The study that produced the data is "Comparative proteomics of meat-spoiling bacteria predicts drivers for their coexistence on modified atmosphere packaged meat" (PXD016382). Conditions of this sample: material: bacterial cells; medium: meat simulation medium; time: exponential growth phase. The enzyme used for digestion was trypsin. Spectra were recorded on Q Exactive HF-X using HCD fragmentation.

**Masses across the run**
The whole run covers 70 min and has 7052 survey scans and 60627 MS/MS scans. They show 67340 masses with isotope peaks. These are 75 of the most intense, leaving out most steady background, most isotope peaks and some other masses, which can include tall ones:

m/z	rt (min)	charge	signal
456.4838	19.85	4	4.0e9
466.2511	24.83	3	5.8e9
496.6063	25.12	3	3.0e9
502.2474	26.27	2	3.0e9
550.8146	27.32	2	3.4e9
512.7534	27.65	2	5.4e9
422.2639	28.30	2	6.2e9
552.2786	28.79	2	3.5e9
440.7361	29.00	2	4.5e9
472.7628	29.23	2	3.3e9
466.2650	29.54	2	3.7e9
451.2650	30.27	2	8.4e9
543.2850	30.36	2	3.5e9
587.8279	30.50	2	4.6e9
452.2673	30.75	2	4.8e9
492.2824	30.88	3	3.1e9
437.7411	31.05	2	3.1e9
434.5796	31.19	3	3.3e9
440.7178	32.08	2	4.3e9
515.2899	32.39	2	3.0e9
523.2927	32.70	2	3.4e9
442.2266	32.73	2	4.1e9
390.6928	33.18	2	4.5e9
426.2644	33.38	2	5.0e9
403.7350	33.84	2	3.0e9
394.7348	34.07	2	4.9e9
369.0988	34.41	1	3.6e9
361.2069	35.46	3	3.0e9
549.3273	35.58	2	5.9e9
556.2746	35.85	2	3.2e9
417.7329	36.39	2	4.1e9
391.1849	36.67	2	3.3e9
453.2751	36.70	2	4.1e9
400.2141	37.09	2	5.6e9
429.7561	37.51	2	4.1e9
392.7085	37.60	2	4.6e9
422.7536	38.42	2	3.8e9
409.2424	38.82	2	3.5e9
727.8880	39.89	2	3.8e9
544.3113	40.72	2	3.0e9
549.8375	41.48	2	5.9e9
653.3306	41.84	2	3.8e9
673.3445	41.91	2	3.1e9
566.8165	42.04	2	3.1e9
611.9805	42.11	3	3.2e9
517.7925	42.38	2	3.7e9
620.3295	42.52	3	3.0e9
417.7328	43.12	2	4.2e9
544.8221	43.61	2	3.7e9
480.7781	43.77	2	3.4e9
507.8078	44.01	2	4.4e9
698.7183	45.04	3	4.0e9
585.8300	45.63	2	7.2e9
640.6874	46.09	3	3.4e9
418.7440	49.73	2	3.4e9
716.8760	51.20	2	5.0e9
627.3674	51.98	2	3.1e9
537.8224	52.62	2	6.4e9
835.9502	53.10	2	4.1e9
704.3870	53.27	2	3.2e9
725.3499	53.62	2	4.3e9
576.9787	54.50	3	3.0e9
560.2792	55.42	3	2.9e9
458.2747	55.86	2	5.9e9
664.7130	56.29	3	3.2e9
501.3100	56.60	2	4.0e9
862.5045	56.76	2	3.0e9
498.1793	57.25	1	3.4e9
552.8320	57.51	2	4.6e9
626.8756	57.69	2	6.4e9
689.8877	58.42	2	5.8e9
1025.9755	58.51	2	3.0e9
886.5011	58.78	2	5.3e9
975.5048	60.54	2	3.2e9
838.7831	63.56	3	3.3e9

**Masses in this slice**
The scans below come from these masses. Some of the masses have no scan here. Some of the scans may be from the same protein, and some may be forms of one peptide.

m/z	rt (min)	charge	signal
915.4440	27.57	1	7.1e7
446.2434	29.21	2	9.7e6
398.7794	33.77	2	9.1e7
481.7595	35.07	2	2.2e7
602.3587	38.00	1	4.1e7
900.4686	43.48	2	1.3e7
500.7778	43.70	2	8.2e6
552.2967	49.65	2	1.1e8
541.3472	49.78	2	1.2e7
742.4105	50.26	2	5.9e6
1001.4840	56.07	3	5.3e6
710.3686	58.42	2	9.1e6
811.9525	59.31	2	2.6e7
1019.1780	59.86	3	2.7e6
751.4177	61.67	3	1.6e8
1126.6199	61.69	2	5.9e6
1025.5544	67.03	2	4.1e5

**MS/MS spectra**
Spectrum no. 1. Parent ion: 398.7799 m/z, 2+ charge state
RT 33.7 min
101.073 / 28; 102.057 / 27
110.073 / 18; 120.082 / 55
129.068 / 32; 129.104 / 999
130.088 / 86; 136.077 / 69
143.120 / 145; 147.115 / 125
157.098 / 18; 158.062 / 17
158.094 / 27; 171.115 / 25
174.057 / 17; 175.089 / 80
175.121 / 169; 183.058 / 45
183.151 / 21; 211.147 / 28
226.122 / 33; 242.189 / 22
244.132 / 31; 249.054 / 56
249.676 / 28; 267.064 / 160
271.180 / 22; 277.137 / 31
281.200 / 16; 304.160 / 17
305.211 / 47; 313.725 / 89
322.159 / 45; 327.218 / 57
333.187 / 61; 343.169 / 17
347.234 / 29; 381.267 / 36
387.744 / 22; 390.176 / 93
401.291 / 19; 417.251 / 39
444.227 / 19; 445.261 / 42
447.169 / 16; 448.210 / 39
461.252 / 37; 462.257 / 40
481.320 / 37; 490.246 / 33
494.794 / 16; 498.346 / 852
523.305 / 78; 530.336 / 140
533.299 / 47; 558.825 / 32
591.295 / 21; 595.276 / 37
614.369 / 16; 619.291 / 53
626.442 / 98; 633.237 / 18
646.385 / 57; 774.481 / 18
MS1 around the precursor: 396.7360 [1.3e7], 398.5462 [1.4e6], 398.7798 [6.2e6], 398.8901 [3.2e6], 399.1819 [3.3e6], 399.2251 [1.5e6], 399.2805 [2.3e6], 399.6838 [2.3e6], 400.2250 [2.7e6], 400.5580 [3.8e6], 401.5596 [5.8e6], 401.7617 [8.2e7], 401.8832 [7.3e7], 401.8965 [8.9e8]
Top candidate: GLKPILR
Probability correct: 60%
Alternative assignments: another sequence or form, probability 40%
Protein: Ribose-5-phosphate isomerase A (rpiA, A0AB35FZ59), if the peptide is right
Ions assigned: 498.346 y4+ | 175.121 y1+ | 143.120 a2+ | 626.442 y5+ | 313.725 y5++ | 305.211 y5-NH3++ | 481.320 y4-NH3+ | 249.676 y4++ | 158.094 y1-NH3+ | 171.115 b2+ | 271.180 y2-NH3+ | 401.291 y3+ | 281.200 b3-H2O+

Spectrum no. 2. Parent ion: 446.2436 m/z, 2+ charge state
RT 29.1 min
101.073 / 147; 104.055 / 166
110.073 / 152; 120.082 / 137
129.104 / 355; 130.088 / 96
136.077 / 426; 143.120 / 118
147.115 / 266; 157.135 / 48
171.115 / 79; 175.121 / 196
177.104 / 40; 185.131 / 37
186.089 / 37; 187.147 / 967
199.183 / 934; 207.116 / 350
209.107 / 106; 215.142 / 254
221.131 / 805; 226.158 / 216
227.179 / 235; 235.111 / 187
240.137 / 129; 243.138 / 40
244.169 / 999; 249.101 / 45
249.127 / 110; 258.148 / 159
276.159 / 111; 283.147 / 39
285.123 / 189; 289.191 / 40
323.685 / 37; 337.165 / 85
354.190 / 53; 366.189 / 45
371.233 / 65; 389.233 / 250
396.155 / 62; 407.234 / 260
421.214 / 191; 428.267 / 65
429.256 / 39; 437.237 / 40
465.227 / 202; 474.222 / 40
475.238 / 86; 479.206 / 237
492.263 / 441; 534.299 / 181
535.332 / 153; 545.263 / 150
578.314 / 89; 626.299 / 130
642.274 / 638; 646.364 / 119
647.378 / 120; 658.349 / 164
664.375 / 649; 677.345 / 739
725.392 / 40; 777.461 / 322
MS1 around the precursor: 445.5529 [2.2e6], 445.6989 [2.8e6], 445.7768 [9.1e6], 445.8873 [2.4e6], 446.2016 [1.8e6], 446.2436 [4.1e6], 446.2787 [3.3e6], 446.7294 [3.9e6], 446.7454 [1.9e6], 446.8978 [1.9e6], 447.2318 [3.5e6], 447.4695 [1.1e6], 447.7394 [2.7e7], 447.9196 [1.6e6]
Top candidate: no confident match

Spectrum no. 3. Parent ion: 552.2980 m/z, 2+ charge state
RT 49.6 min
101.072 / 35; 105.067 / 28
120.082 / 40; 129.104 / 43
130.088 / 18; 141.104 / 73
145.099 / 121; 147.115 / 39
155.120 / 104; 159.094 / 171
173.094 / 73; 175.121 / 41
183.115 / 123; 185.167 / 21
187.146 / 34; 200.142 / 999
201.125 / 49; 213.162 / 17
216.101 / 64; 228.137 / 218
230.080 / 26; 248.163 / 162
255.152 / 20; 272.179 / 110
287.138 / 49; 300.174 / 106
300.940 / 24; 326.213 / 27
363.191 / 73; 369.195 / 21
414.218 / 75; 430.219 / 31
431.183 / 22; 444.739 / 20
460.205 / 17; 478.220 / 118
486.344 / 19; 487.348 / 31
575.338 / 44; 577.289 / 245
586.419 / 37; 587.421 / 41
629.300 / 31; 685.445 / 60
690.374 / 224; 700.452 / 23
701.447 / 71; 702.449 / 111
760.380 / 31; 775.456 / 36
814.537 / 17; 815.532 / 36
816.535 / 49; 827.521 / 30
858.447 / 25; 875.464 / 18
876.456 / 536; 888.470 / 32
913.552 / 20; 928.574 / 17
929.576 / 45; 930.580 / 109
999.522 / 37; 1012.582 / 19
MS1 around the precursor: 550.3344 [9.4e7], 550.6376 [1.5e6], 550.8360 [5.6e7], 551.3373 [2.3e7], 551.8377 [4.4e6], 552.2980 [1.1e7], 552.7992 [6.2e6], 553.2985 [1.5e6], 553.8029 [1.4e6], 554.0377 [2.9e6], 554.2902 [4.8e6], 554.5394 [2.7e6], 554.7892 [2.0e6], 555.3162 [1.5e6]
Top candidate: NIWIVDDTK
Probability correct: 99%
Protein: Ribose-5-phosphate isomerase A (rpiA, A0AB35FZ59)
Ions assigned: 200.142 a2+ | 876.456 y7+ | 577.289 y5+ | 690.374 y6+ | 228.137 b2+ | 159.094 imm W | 248.163 y2+ | 478.220 y4+ | 272.179 int. IW-CO | 300.174 int. IW | 414.218 b3+ | 363.191 y3+ | 129.104 y1-H2O+ | 147.115 y1+ | 430.219 y7-NH3++ | 858.447 y7-H2O+ | 431.183 int. VDDT | 185.167 int. IV-CO | 130.088 y1-NH3+ | 460.205 y4-H2O+ | 213.162 int. IV

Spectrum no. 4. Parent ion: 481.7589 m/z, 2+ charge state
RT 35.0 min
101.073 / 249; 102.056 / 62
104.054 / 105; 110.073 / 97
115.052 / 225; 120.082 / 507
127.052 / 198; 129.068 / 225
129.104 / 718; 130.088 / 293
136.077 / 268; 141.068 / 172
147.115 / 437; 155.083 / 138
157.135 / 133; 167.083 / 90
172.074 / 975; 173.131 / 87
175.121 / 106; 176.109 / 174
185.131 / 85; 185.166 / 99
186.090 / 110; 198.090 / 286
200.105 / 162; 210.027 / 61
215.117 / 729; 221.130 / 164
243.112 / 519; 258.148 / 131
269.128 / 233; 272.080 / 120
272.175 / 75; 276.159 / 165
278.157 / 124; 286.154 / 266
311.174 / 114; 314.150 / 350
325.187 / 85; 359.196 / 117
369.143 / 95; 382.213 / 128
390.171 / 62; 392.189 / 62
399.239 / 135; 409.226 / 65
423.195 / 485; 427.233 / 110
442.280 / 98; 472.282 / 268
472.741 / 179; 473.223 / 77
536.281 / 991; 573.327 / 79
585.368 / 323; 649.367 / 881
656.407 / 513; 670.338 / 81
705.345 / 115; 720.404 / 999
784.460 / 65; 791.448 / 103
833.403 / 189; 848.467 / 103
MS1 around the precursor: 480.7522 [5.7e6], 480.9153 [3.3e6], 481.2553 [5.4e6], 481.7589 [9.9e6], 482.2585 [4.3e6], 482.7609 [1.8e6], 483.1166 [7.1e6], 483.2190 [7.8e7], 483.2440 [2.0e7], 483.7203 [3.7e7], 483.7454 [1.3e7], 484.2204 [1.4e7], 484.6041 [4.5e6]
Top candidate: GGGAALLM[+15.9949]EK
Probability correct: 99%
Protein: Ribose-5-phosphate isomerase A (rpiA, A0AB35FZ59)
Ions assigned: 720.404 y6+ | 536.281 y4+ | 172.074 b3+ | 649.367 y5+ | 215.117 a4+ | 129.104 y1-H2O+ | 243.112 b4+ | 656.407 y6-CH4SO+ | 423.195 y3+ | 147.115 y1+ | 314.150 b5+ | 585.368 y5-CH4SO+ | 130.088 y1-NH3+ | 472.282 y4-CH4SO+ | 286.154 a5+ | 101.073 int. GA-CO | 129.068 int. GA | 115.052 b2+ | 276.159 y2+ | 200.105 int. GAA | 399.239 a6+ | 157.135 int. AL-CO | 258.148 y2-H2O+ | 359.196 y3-CH4SO+ | 186.090 int. GGA | 427.233 b6+ | 104.054 imm M | 848.467 y8+ | 791.448 y7+ | 325.187 y5++ | 185.131 int. AL | 784.460 y8-CH4SO+ | 409.226 b6-H2O+ | 390.171 int. LM[+15.9949]E | 102.056 imm E

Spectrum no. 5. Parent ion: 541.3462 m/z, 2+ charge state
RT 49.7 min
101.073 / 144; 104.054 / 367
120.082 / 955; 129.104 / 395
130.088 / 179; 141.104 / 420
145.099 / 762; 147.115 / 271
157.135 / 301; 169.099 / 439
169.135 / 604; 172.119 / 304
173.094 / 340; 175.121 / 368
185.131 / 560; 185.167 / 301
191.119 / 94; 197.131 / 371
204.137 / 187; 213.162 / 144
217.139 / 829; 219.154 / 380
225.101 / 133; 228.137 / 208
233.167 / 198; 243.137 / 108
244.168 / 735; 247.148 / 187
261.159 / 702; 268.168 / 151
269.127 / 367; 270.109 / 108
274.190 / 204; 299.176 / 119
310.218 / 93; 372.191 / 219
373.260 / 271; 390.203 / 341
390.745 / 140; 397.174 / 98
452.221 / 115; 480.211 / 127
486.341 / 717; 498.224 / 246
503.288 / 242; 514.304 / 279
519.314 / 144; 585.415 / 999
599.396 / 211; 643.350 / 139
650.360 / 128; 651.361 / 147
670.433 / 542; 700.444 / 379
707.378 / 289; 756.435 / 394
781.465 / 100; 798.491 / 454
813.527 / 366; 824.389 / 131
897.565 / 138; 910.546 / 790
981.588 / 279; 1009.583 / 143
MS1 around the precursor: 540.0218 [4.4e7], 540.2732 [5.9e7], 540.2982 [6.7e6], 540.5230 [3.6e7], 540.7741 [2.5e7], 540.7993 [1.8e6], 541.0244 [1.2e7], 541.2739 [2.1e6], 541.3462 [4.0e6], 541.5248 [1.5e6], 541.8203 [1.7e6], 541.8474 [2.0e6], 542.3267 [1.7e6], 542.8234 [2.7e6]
Top candidate: ALVQALPLTR
Probability correct: 90%
Protein: Acetylornithine deacetylase/Succinyl-diaminopimelate desuccinylase and related deacylases (C122C_1403, A0A9Q3SX20)
Ions assigned: 185.131 b2+ | 670.433 y6+ | 798.491 y7+ | 175.121 y1+ | 157.135 a2+ | 599.396 y5+ | 101.073 imm Q | 390.745 y7-H2O++ | 897.565 y8+ | 781.465 y7-NH3+

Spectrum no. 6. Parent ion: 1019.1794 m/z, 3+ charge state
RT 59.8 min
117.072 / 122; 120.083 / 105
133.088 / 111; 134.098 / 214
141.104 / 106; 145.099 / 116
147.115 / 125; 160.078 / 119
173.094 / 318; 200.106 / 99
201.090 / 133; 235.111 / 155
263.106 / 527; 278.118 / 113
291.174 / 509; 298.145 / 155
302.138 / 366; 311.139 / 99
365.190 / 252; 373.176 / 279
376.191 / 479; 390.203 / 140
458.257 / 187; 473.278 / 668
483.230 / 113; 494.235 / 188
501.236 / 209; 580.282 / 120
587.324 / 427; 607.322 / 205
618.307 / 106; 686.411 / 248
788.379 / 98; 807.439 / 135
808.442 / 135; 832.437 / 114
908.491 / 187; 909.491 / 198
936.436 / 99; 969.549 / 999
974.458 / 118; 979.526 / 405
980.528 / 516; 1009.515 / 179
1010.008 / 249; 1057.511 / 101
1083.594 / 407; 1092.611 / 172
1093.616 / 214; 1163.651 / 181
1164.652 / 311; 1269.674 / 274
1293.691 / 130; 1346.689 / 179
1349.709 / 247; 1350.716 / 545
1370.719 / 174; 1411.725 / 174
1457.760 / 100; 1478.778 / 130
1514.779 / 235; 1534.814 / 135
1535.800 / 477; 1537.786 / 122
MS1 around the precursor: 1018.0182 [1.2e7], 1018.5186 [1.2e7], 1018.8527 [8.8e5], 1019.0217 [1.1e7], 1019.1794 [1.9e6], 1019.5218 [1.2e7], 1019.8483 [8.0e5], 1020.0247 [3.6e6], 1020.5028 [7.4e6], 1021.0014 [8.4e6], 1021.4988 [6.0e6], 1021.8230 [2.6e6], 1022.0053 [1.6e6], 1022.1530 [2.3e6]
Top candidate: TLVIYNHYDVQPAEPLNLWQSDPWR via the M+1 peak
Probability correct: 35%
Alternative assignments: TLVIYNHYDVQPAEPLN[+0.9840]LWQSDPWR, probability 10%; another sequence or form, probability 55%
The 1 Da shift has two readings: isotope or deamidation.
Protein: Acetylornithine deacetylase/Succinyl-diaminopimelate desuccinylase and related deacylases (C122C_1403, A0A9Q3SX20), if the peptide is right
Ions assigned for the first candidate: 1514.779 b13+ | 458.257 y3+ | 1346.689 b11+ | 1411.725 y11+ | 974.458 y7+ | 788.379 y6+

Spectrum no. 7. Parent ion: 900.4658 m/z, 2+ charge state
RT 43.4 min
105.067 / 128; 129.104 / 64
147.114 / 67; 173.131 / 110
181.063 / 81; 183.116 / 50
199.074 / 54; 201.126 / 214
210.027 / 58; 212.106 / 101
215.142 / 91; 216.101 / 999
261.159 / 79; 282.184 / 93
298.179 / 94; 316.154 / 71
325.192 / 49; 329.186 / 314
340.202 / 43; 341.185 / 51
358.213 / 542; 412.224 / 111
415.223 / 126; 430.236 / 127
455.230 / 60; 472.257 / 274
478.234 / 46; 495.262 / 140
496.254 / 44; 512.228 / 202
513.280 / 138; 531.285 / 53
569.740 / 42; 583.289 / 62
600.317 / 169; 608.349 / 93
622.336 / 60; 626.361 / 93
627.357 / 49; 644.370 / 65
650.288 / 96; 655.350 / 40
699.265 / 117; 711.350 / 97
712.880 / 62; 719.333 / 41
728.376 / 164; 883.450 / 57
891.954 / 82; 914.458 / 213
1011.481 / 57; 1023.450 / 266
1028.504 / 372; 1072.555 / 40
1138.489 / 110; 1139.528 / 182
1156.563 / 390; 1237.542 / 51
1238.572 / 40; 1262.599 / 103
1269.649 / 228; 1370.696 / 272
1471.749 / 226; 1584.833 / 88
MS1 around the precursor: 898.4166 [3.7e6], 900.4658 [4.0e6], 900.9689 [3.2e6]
Top candidate: SQLTTLQNWQQNPNK
Probability correct: 99%
Protein: Orotate phosphoribosyltransferase (pyrE, A0ABS7V3U6)
Ions assigned: 216.101 b2+ | 358.213 y3+ | 1156.563 y9+ | 1028.504 y8+ | 329.186 b3+ | 472.257 y4+ | 1370.696 y11+ | 1269.649 y10+ | 1471.749 y12+ | 914.458 y7+ | 1139.528 y9-NH3+ | 600.317 y5+ | 728.376 y6+ | 430.236 b4+ | 412.224 b4-H2O+ | 212.106 int. NP | 711.350 y6-NH3+ | 626.361 b6-H2O+ | 215.142 int. LT | 1584.833 y13+ | 891.954 precursor-NH3++ | 261.159 y2+ | 147.114 y1+ | 644.370 b6+ | 129.104 y1-H2O+ | 583.289 y5-NH3+ | 455.230 y4-NH3+ | 1011.481 y8-NH3+ | 199.074 b2-NH3+ | 531.285 b5+ | 341.185 y3-NH3+ | 340.202 y3-H2O+ | 1072.555 b9+

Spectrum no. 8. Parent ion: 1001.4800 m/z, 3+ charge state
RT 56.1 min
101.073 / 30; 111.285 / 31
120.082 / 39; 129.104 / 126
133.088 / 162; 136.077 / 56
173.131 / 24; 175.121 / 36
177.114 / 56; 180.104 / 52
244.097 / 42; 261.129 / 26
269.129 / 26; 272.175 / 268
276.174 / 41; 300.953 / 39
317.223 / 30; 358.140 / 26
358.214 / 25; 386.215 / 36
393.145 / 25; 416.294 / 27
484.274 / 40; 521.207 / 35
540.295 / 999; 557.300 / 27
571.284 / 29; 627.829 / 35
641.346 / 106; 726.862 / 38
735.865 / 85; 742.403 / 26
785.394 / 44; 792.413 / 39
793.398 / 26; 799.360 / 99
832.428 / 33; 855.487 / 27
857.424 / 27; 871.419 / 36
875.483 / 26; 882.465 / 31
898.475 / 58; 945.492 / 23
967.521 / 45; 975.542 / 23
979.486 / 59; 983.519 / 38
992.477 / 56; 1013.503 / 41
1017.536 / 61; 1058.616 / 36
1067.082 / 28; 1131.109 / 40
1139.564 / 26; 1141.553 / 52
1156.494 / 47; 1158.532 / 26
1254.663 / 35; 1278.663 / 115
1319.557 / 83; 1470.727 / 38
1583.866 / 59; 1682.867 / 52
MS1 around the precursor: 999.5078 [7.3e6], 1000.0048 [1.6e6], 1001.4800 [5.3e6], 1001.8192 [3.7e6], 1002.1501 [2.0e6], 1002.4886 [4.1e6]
Top candidate: unassigned

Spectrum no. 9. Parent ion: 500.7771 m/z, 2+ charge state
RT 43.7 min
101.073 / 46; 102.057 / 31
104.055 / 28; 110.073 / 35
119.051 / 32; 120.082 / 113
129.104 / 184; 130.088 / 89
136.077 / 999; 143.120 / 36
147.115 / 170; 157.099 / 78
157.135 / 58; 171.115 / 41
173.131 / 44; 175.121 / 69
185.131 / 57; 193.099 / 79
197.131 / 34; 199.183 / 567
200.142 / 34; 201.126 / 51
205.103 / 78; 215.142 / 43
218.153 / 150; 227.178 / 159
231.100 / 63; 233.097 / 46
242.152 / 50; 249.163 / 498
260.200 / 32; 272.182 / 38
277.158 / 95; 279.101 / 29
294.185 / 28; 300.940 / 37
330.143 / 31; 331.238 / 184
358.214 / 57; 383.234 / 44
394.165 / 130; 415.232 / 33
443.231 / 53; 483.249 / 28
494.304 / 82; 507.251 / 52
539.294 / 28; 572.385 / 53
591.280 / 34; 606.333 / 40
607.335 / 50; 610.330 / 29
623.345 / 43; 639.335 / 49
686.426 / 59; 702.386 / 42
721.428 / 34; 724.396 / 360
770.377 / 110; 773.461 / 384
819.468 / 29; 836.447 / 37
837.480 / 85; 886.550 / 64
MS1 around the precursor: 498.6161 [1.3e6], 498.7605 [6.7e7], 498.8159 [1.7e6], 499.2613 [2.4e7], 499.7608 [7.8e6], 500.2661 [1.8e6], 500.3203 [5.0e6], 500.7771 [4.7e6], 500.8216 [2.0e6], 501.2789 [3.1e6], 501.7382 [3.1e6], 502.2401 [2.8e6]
Top candidate: YLTEYLAK
Probability correct: 99%
Protein: a variant or close relative of Acetylornithine deacetylase/Succinyl-diaminopimelate desuccinylase and related deacylases (C122C_1403, A0A9Q3SX20)
Ions assigned: 136.077 imm Y | 249.163 a2+ | 724.396 y6+ | 129.104 y1-H2O+ | 331.238 y3+ | 147.115 y1+ | 218.153 y2+ | 394.165 int. TEY | 277.158 b2+ | 130.088 y1-NH3+ | 837.480 y7+ | 494.304 y4+ | 231.100 int. TE | 157.135 int. LA-CO | 185.131 int. LA | 507.251 b4+ | 201.126 y2-NH3+ | 215.142 int. LT | 623.345 y5+ | 197.131 int. LT-H2O | 200.142 y2-H2O+ | 102.057 imm E | 819.468 y7-H2O+

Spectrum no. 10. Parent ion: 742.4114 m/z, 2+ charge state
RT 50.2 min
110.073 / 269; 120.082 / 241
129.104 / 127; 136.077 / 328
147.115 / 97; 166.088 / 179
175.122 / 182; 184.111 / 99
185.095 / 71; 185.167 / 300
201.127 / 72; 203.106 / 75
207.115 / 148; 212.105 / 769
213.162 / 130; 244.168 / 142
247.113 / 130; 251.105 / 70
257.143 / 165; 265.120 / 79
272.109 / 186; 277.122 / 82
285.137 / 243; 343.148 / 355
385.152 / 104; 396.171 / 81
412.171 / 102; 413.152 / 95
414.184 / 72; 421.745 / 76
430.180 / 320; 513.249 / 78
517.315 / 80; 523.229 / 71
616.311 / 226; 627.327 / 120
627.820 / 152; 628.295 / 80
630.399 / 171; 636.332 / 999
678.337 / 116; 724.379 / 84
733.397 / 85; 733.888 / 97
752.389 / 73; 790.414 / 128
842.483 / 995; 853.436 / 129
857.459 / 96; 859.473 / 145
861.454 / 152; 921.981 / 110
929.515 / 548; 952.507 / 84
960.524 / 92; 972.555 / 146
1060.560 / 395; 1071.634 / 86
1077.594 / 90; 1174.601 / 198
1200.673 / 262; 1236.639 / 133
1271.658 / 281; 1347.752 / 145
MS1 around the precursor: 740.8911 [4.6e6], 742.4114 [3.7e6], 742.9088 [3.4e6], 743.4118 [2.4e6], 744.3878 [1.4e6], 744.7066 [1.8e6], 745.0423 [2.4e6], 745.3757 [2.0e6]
Top candidate: LVPNMSPDLTLQR
Probability correct: 99%
Protein: Acetylornithine deacetylase/Succinyl-diaminopimelate desuccinylase and related deacylases (C122C_1403, A0A9Q3SX20)
Ions assigned: 636.332 y11++ | 842.483 y7+ | 929.515 y8+ | 1060.560 y9+ | 343.148 int. PNM | 430.180 int. PNMS | 185.167 a2+ | 1271.658 y11+ | 1174.601 y10+ | 175.122 y1+ | 630.399 y5+ | 627.820 y11-NH3++ | 213.162 b2+ | 627.327 y11-H2O++ | 733.397 precursor-H2O++ | 517.315 y4+ | 421.745 y7++
Probable second peptide in the scan: HFEVISIENLQR, charge 2, m/z 742.90; its peaks: 285.137 b2+ | 414.184 b3+ | 513.249 b4+ | 859.473 y7+ | 972.555 y8+ | 1071.634 y9+ | 1200.673 y10+

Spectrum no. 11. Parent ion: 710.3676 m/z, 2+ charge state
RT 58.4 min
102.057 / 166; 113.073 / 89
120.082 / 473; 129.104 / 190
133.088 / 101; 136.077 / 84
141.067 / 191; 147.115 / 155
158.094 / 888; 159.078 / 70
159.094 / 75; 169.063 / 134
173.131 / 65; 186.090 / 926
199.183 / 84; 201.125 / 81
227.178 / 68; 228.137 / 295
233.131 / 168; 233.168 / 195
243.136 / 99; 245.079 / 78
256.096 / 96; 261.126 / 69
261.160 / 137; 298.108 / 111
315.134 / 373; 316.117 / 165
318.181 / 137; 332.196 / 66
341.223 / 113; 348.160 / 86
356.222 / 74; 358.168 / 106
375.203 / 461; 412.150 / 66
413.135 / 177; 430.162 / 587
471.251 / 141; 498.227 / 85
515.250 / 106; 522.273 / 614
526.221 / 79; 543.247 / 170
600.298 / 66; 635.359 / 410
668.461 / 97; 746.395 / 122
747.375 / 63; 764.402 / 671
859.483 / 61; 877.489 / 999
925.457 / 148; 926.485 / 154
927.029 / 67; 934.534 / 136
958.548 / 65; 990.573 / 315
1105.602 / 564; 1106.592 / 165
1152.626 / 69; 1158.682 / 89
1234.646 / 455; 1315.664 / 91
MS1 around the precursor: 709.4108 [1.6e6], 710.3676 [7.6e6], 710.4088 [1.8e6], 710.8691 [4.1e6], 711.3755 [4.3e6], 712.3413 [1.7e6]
Top candidate: NAEDIIEIFGGNK
Probability correct: 99%
Protein: Acetylornithine deacetylase/Succinyl-diaminopimelate desuccinylase and related deacylases (C122C_1403, A0A9Q3SX20)
Ions assigned: 877.489 y8+ | 186.090 b2+ | 158.094 a2+ | 764.402 y7+ | 522.273 y5+ | 430.162 b4+ | 1105.602 y10+ | 120.082 imm F | 375.203 y4+ | 1234.646 y11+ | 635.359 y6+ | 315.134 b3+ | 990.573 y9+ | 129.104 y1-H2O+ | 413.135 b4-NH3+ | 543.247 b5+ | 102.057 imm E | 316.117 int. AED | 147.115 y1+ | 471.251 int. EDII | 261.160 y2+ | 318.181 y3+ | 169.063 b2-NH3+ | 746.395 y7-H2O+ | 298.108 b3-NH3+ | 515.250 a5+ | 358.168 int. EDI | 243.136 int. IE | 199.183 int. II-CO | 526.221 b5-NH3+ | 245.079 int. ED | 356.222 int. IIE | 227.178 int. II | 412.150 b4-H2O+ | 747.375 y7-NH3+ | 859.483 y8-H2O+

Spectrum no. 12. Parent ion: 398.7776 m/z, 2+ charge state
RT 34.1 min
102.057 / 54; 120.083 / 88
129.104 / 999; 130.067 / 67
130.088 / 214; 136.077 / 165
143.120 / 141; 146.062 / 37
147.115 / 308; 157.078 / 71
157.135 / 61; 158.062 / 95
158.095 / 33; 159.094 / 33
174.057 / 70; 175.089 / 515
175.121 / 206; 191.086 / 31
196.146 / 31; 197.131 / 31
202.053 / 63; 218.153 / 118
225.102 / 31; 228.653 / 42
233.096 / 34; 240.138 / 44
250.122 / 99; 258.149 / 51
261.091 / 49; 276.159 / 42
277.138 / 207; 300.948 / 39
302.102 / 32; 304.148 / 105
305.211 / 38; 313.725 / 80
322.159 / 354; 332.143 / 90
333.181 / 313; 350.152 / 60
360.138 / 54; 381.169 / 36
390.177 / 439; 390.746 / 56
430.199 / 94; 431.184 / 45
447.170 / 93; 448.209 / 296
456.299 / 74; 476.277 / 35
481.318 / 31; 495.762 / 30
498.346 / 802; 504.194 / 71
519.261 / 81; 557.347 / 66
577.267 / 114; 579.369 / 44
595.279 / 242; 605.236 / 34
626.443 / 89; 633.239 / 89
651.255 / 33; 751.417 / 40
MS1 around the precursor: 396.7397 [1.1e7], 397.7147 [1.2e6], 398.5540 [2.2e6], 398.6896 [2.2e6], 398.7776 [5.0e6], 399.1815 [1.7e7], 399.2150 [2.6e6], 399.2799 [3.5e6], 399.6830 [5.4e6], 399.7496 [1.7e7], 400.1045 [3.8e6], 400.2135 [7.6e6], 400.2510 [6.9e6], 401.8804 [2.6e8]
Top candidate: GLKPILR
Probability correct: 30%
Alternative assignments: another sequence or form, probability 70%
Protein: Ribose-5-phosphate isomerase A (rpiA, A0AB35FZ59), if the peptide is right
Ions assigned: 498.346 y4+ | 175.121 y1+ | 143.120 a2+ | 626.443 y5+ | 313.725 y5++ | 305.211 y5-NH3++ | 158.095 y1-NH3+ | 481.318 y4-NH3+

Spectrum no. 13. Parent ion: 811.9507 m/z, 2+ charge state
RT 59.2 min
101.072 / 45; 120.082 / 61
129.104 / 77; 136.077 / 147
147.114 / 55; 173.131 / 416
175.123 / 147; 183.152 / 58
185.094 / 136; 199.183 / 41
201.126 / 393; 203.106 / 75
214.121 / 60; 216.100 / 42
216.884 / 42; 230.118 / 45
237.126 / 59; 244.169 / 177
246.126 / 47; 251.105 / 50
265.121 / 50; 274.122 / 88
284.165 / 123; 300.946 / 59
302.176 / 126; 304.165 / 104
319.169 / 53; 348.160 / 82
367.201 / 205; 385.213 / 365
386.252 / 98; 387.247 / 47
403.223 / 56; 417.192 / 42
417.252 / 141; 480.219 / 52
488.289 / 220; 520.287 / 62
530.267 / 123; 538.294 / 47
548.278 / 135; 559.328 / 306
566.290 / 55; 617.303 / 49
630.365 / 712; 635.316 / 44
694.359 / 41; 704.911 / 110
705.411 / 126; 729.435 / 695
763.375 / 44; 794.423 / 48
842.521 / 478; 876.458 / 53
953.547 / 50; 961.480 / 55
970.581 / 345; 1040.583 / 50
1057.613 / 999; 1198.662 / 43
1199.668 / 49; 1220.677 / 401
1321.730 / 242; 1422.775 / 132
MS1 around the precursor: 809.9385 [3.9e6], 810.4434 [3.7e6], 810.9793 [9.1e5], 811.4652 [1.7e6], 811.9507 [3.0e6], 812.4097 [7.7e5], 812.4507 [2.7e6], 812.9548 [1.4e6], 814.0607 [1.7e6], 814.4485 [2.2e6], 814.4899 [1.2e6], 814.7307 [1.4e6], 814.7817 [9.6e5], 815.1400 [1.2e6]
Top candidate: SLTTYSQLVAAAIER
Probability correct: 99%
Protein: Orotate phosphoribosyltransferase (pyrE, A0ABS7V3U6)
Ions assigned: 1057.613 y10+ | 630.365 y6+ | 729.435 y7+ | 842.521 y8+ | 173.131 a2+ | 1220.677 y11+ | 201.126 b2+ | 385.213 b4-H2O+ | 970.581 y9+ | 559.328 y5+ | 1321.730 y12+ | 488.289 y4+ | 136.077 imm Y | 175.123 y1+ | 417.252 y3+ | 185.094 int. TT-H2O | 548.278 b5-H2O+ | 1422.775 y13+ | 302.176 b3+ | 284.165 b3-H2O+ | 304.165 y2+ | 203.106 int. TT | 214.121 int. AAA | 237.126 int. TY-CO | 403.223 b4+ | 566.290 b5+ | 876.458 b8-H2O+ | 251.105 int. YS | 953.547 y9-NH3+ | 1040.583 y10-NH3+ | 265.121 int. TY | 538.294 a5+ | 101.072 imm Q | 763.375 b7-H2O+ | 635.316 b6-H2O+ | 216.100 int. SQ

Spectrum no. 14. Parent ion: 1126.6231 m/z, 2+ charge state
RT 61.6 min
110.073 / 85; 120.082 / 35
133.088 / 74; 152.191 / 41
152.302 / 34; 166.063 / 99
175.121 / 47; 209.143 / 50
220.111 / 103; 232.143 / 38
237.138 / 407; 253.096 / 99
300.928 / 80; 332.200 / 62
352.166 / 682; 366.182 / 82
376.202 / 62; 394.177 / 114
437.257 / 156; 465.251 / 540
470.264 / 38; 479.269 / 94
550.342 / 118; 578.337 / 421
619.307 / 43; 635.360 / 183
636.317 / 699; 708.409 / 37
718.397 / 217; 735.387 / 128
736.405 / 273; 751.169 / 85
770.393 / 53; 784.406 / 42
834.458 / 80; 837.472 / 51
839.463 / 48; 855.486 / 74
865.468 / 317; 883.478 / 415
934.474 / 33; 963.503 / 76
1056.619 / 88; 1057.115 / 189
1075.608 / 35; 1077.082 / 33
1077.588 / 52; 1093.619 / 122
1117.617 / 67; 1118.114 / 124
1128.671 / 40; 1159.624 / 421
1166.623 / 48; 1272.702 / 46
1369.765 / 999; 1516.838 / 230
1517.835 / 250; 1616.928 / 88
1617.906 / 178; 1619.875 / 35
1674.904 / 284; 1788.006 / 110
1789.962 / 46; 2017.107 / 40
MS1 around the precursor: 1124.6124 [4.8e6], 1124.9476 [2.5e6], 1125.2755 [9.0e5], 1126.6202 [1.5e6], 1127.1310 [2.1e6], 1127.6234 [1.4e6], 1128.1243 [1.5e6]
Top candidate: VHDILGTFPLPVEVVPYGSGR
Probability correct: 99%
Protein: Ribose-5-phosphate isomerase A (rpiA, A0AB35FZ59)
Ions assigned: 1369.765 y13+ | 636.317 y6+ | 352.166 b3+ | 465.251 b4+ | 1159.624 y11+ | 578.337 b5+ | 883.478 b8+ | 237.138 b2+ | 865.468 b8-H2O+ | 1674.904 y16+ | 736.405 b7+ | 1517.835 y14+ 13C | 1516.838 y14+ | 718.397 b7-H2O+ | 635.360 b6+ | 437.257 a4+ | 735.387 y7+ | 1118.114 precursor-NH3++ | 1093.619 b10+ | 550.342 a5+ | 1788.006 y17+ | 253.096 int. HD | 479.269 int. HDIL | 1616.928 b15+ | 110.073 imm H | 366.182 int. HDI | 834.458 y8+ | 963.503 y9+ | 855.486 a8+ | 1117.617 precursor-H2O++ | 376.202 y4+ | 1077.588 y20++ 13C | 209.143 a2+ | 175.121 y1+ | 1272.702 y12+ | 232.143 y2+ | 708.409 a7+ | 1075.608 b10-H2O+ | 120.082 imm F | 1077.082 y20++

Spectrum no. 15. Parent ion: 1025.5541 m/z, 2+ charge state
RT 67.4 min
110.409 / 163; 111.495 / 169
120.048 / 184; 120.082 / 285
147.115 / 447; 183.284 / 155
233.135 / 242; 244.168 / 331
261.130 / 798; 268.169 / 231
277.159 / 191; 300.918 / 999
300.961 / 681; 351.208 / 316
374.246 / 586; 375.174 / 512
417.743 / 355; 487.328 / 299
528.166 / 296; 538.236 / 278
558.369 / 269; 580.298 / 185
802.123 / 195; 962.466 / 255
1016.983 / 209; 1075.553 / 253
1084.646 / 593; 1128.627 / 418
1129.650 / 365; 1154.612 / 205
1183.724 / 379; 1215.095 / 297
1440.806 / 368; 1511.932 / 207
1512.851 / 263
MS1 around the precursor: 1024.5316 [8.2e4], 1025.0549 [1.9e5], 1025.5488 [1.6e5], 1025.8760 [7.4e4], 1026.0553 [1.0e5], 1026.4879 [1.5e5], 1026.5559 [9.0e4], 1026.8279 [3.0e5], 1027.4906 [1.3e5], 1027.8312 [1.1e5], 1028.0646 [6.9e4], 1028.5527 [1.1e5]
Top candidate: M[+15.9949]LNYAEQVANDLLAIGAVK via the M+1 peak
Probability correct: 99%
Protein: Orotate phosphoribosyltransferase (pyrE, A0ABS7V3U6)
Ions assigned: 261.130 b2+ | 1084.646 y11+ | 374.246 y4+ | 375.174 b3+ | 147.115 y1+ | 1183.724 y12+ | 1440.806 y14+ | 487.328 y5+ | 538.236 b4+ | 558.369 y6+ | 233.135 a2+ | 120.048 a1+

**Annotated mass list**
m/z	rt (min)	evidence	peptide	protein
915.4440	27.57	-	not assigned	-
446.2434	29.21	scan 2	not assigned	-
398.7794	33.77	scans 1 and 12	GLKPILR (uncertain)	rpiA, if the peptide is right
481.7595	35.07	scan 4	GGGAALLM[+15.9949]EK	rpiA
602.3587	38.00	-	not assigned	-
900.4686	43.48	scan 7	SQLTTLQNWQQNPNK	pyrE
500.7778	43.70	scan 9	YLTEYLAK	a variant or close relative of Acetylornithine deacetylase/Succinyl-diaminopimelate desuccinylase and related deacylases (A0A9Q3SX20)
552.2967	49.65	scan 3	NIWIVDDTK	rpiA
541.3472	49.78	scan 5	ALVQALPLTR	Acetylornithine deacetylase/Succinyl-diaminopimelate desuccinylase and related deacylases (A0A9Q3SX20)
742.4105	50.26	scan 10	LVPNMSPDLTLQR	Acetylornithine deacetylase/Succinyl-diaminopimelate desuccinylase and related deacylases (A0A9Q3SX20)
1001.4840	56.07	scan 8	not assigned	-
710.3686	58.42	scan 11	NAEDIIEIFGGNK	Acetylornithine deacetylase/Succinyl-diaminopimelate desuccinylase and related deacylases (A0A9Q3SX20)
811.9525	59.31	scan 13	SLTTYSQLVAAAIER	pyrE
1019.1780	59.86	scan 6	TLVIYNHYDVQPAEPLNLWQSDPWR via the M+1 peak (only a guess)	Acetylornithine deacetylase/Succinyl-diaminopimelate desuccinylase and related deacylases (A0A9Q3SX20), if the peptide is right
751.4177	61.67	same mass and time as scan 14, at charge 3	VHDILGTFPLPVEVVPYGSGR	rpiA
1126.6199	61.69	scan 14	VHDILGTFPLPVEVVPYGSGR	rpiA
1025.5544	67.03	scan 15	M[+15.9949]LNYAEQVANDLLAIGAVK via the M+1 peak	pyrE

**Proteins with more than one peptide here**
- Scans 3, 4 and 14: 3 peptides of Ribose-5-phosphate isomerase A (rpiA, A0AB35FZ59). These scans cover residues 95-104 and 113-142 of its 228 residues. Scans 1 and 12 may belong here too.
- Scans 5, 9, 10 and 11: 4 peptides of Acetylornithine deacetylase/Succinyl-diaminopimelate desuccinylase and related deacylases (C122C_1403, A0A9Q3SX20) or of its close relatives. Scan 6 may belong here too.
- Scans 7, 13 and 15: 3 peptides of Orotate phosphoribosyltransferase (pyrE, A0ABS7V3U6). These scans cover residues 1-19, 173-187 and 193-207 of its 210 residues.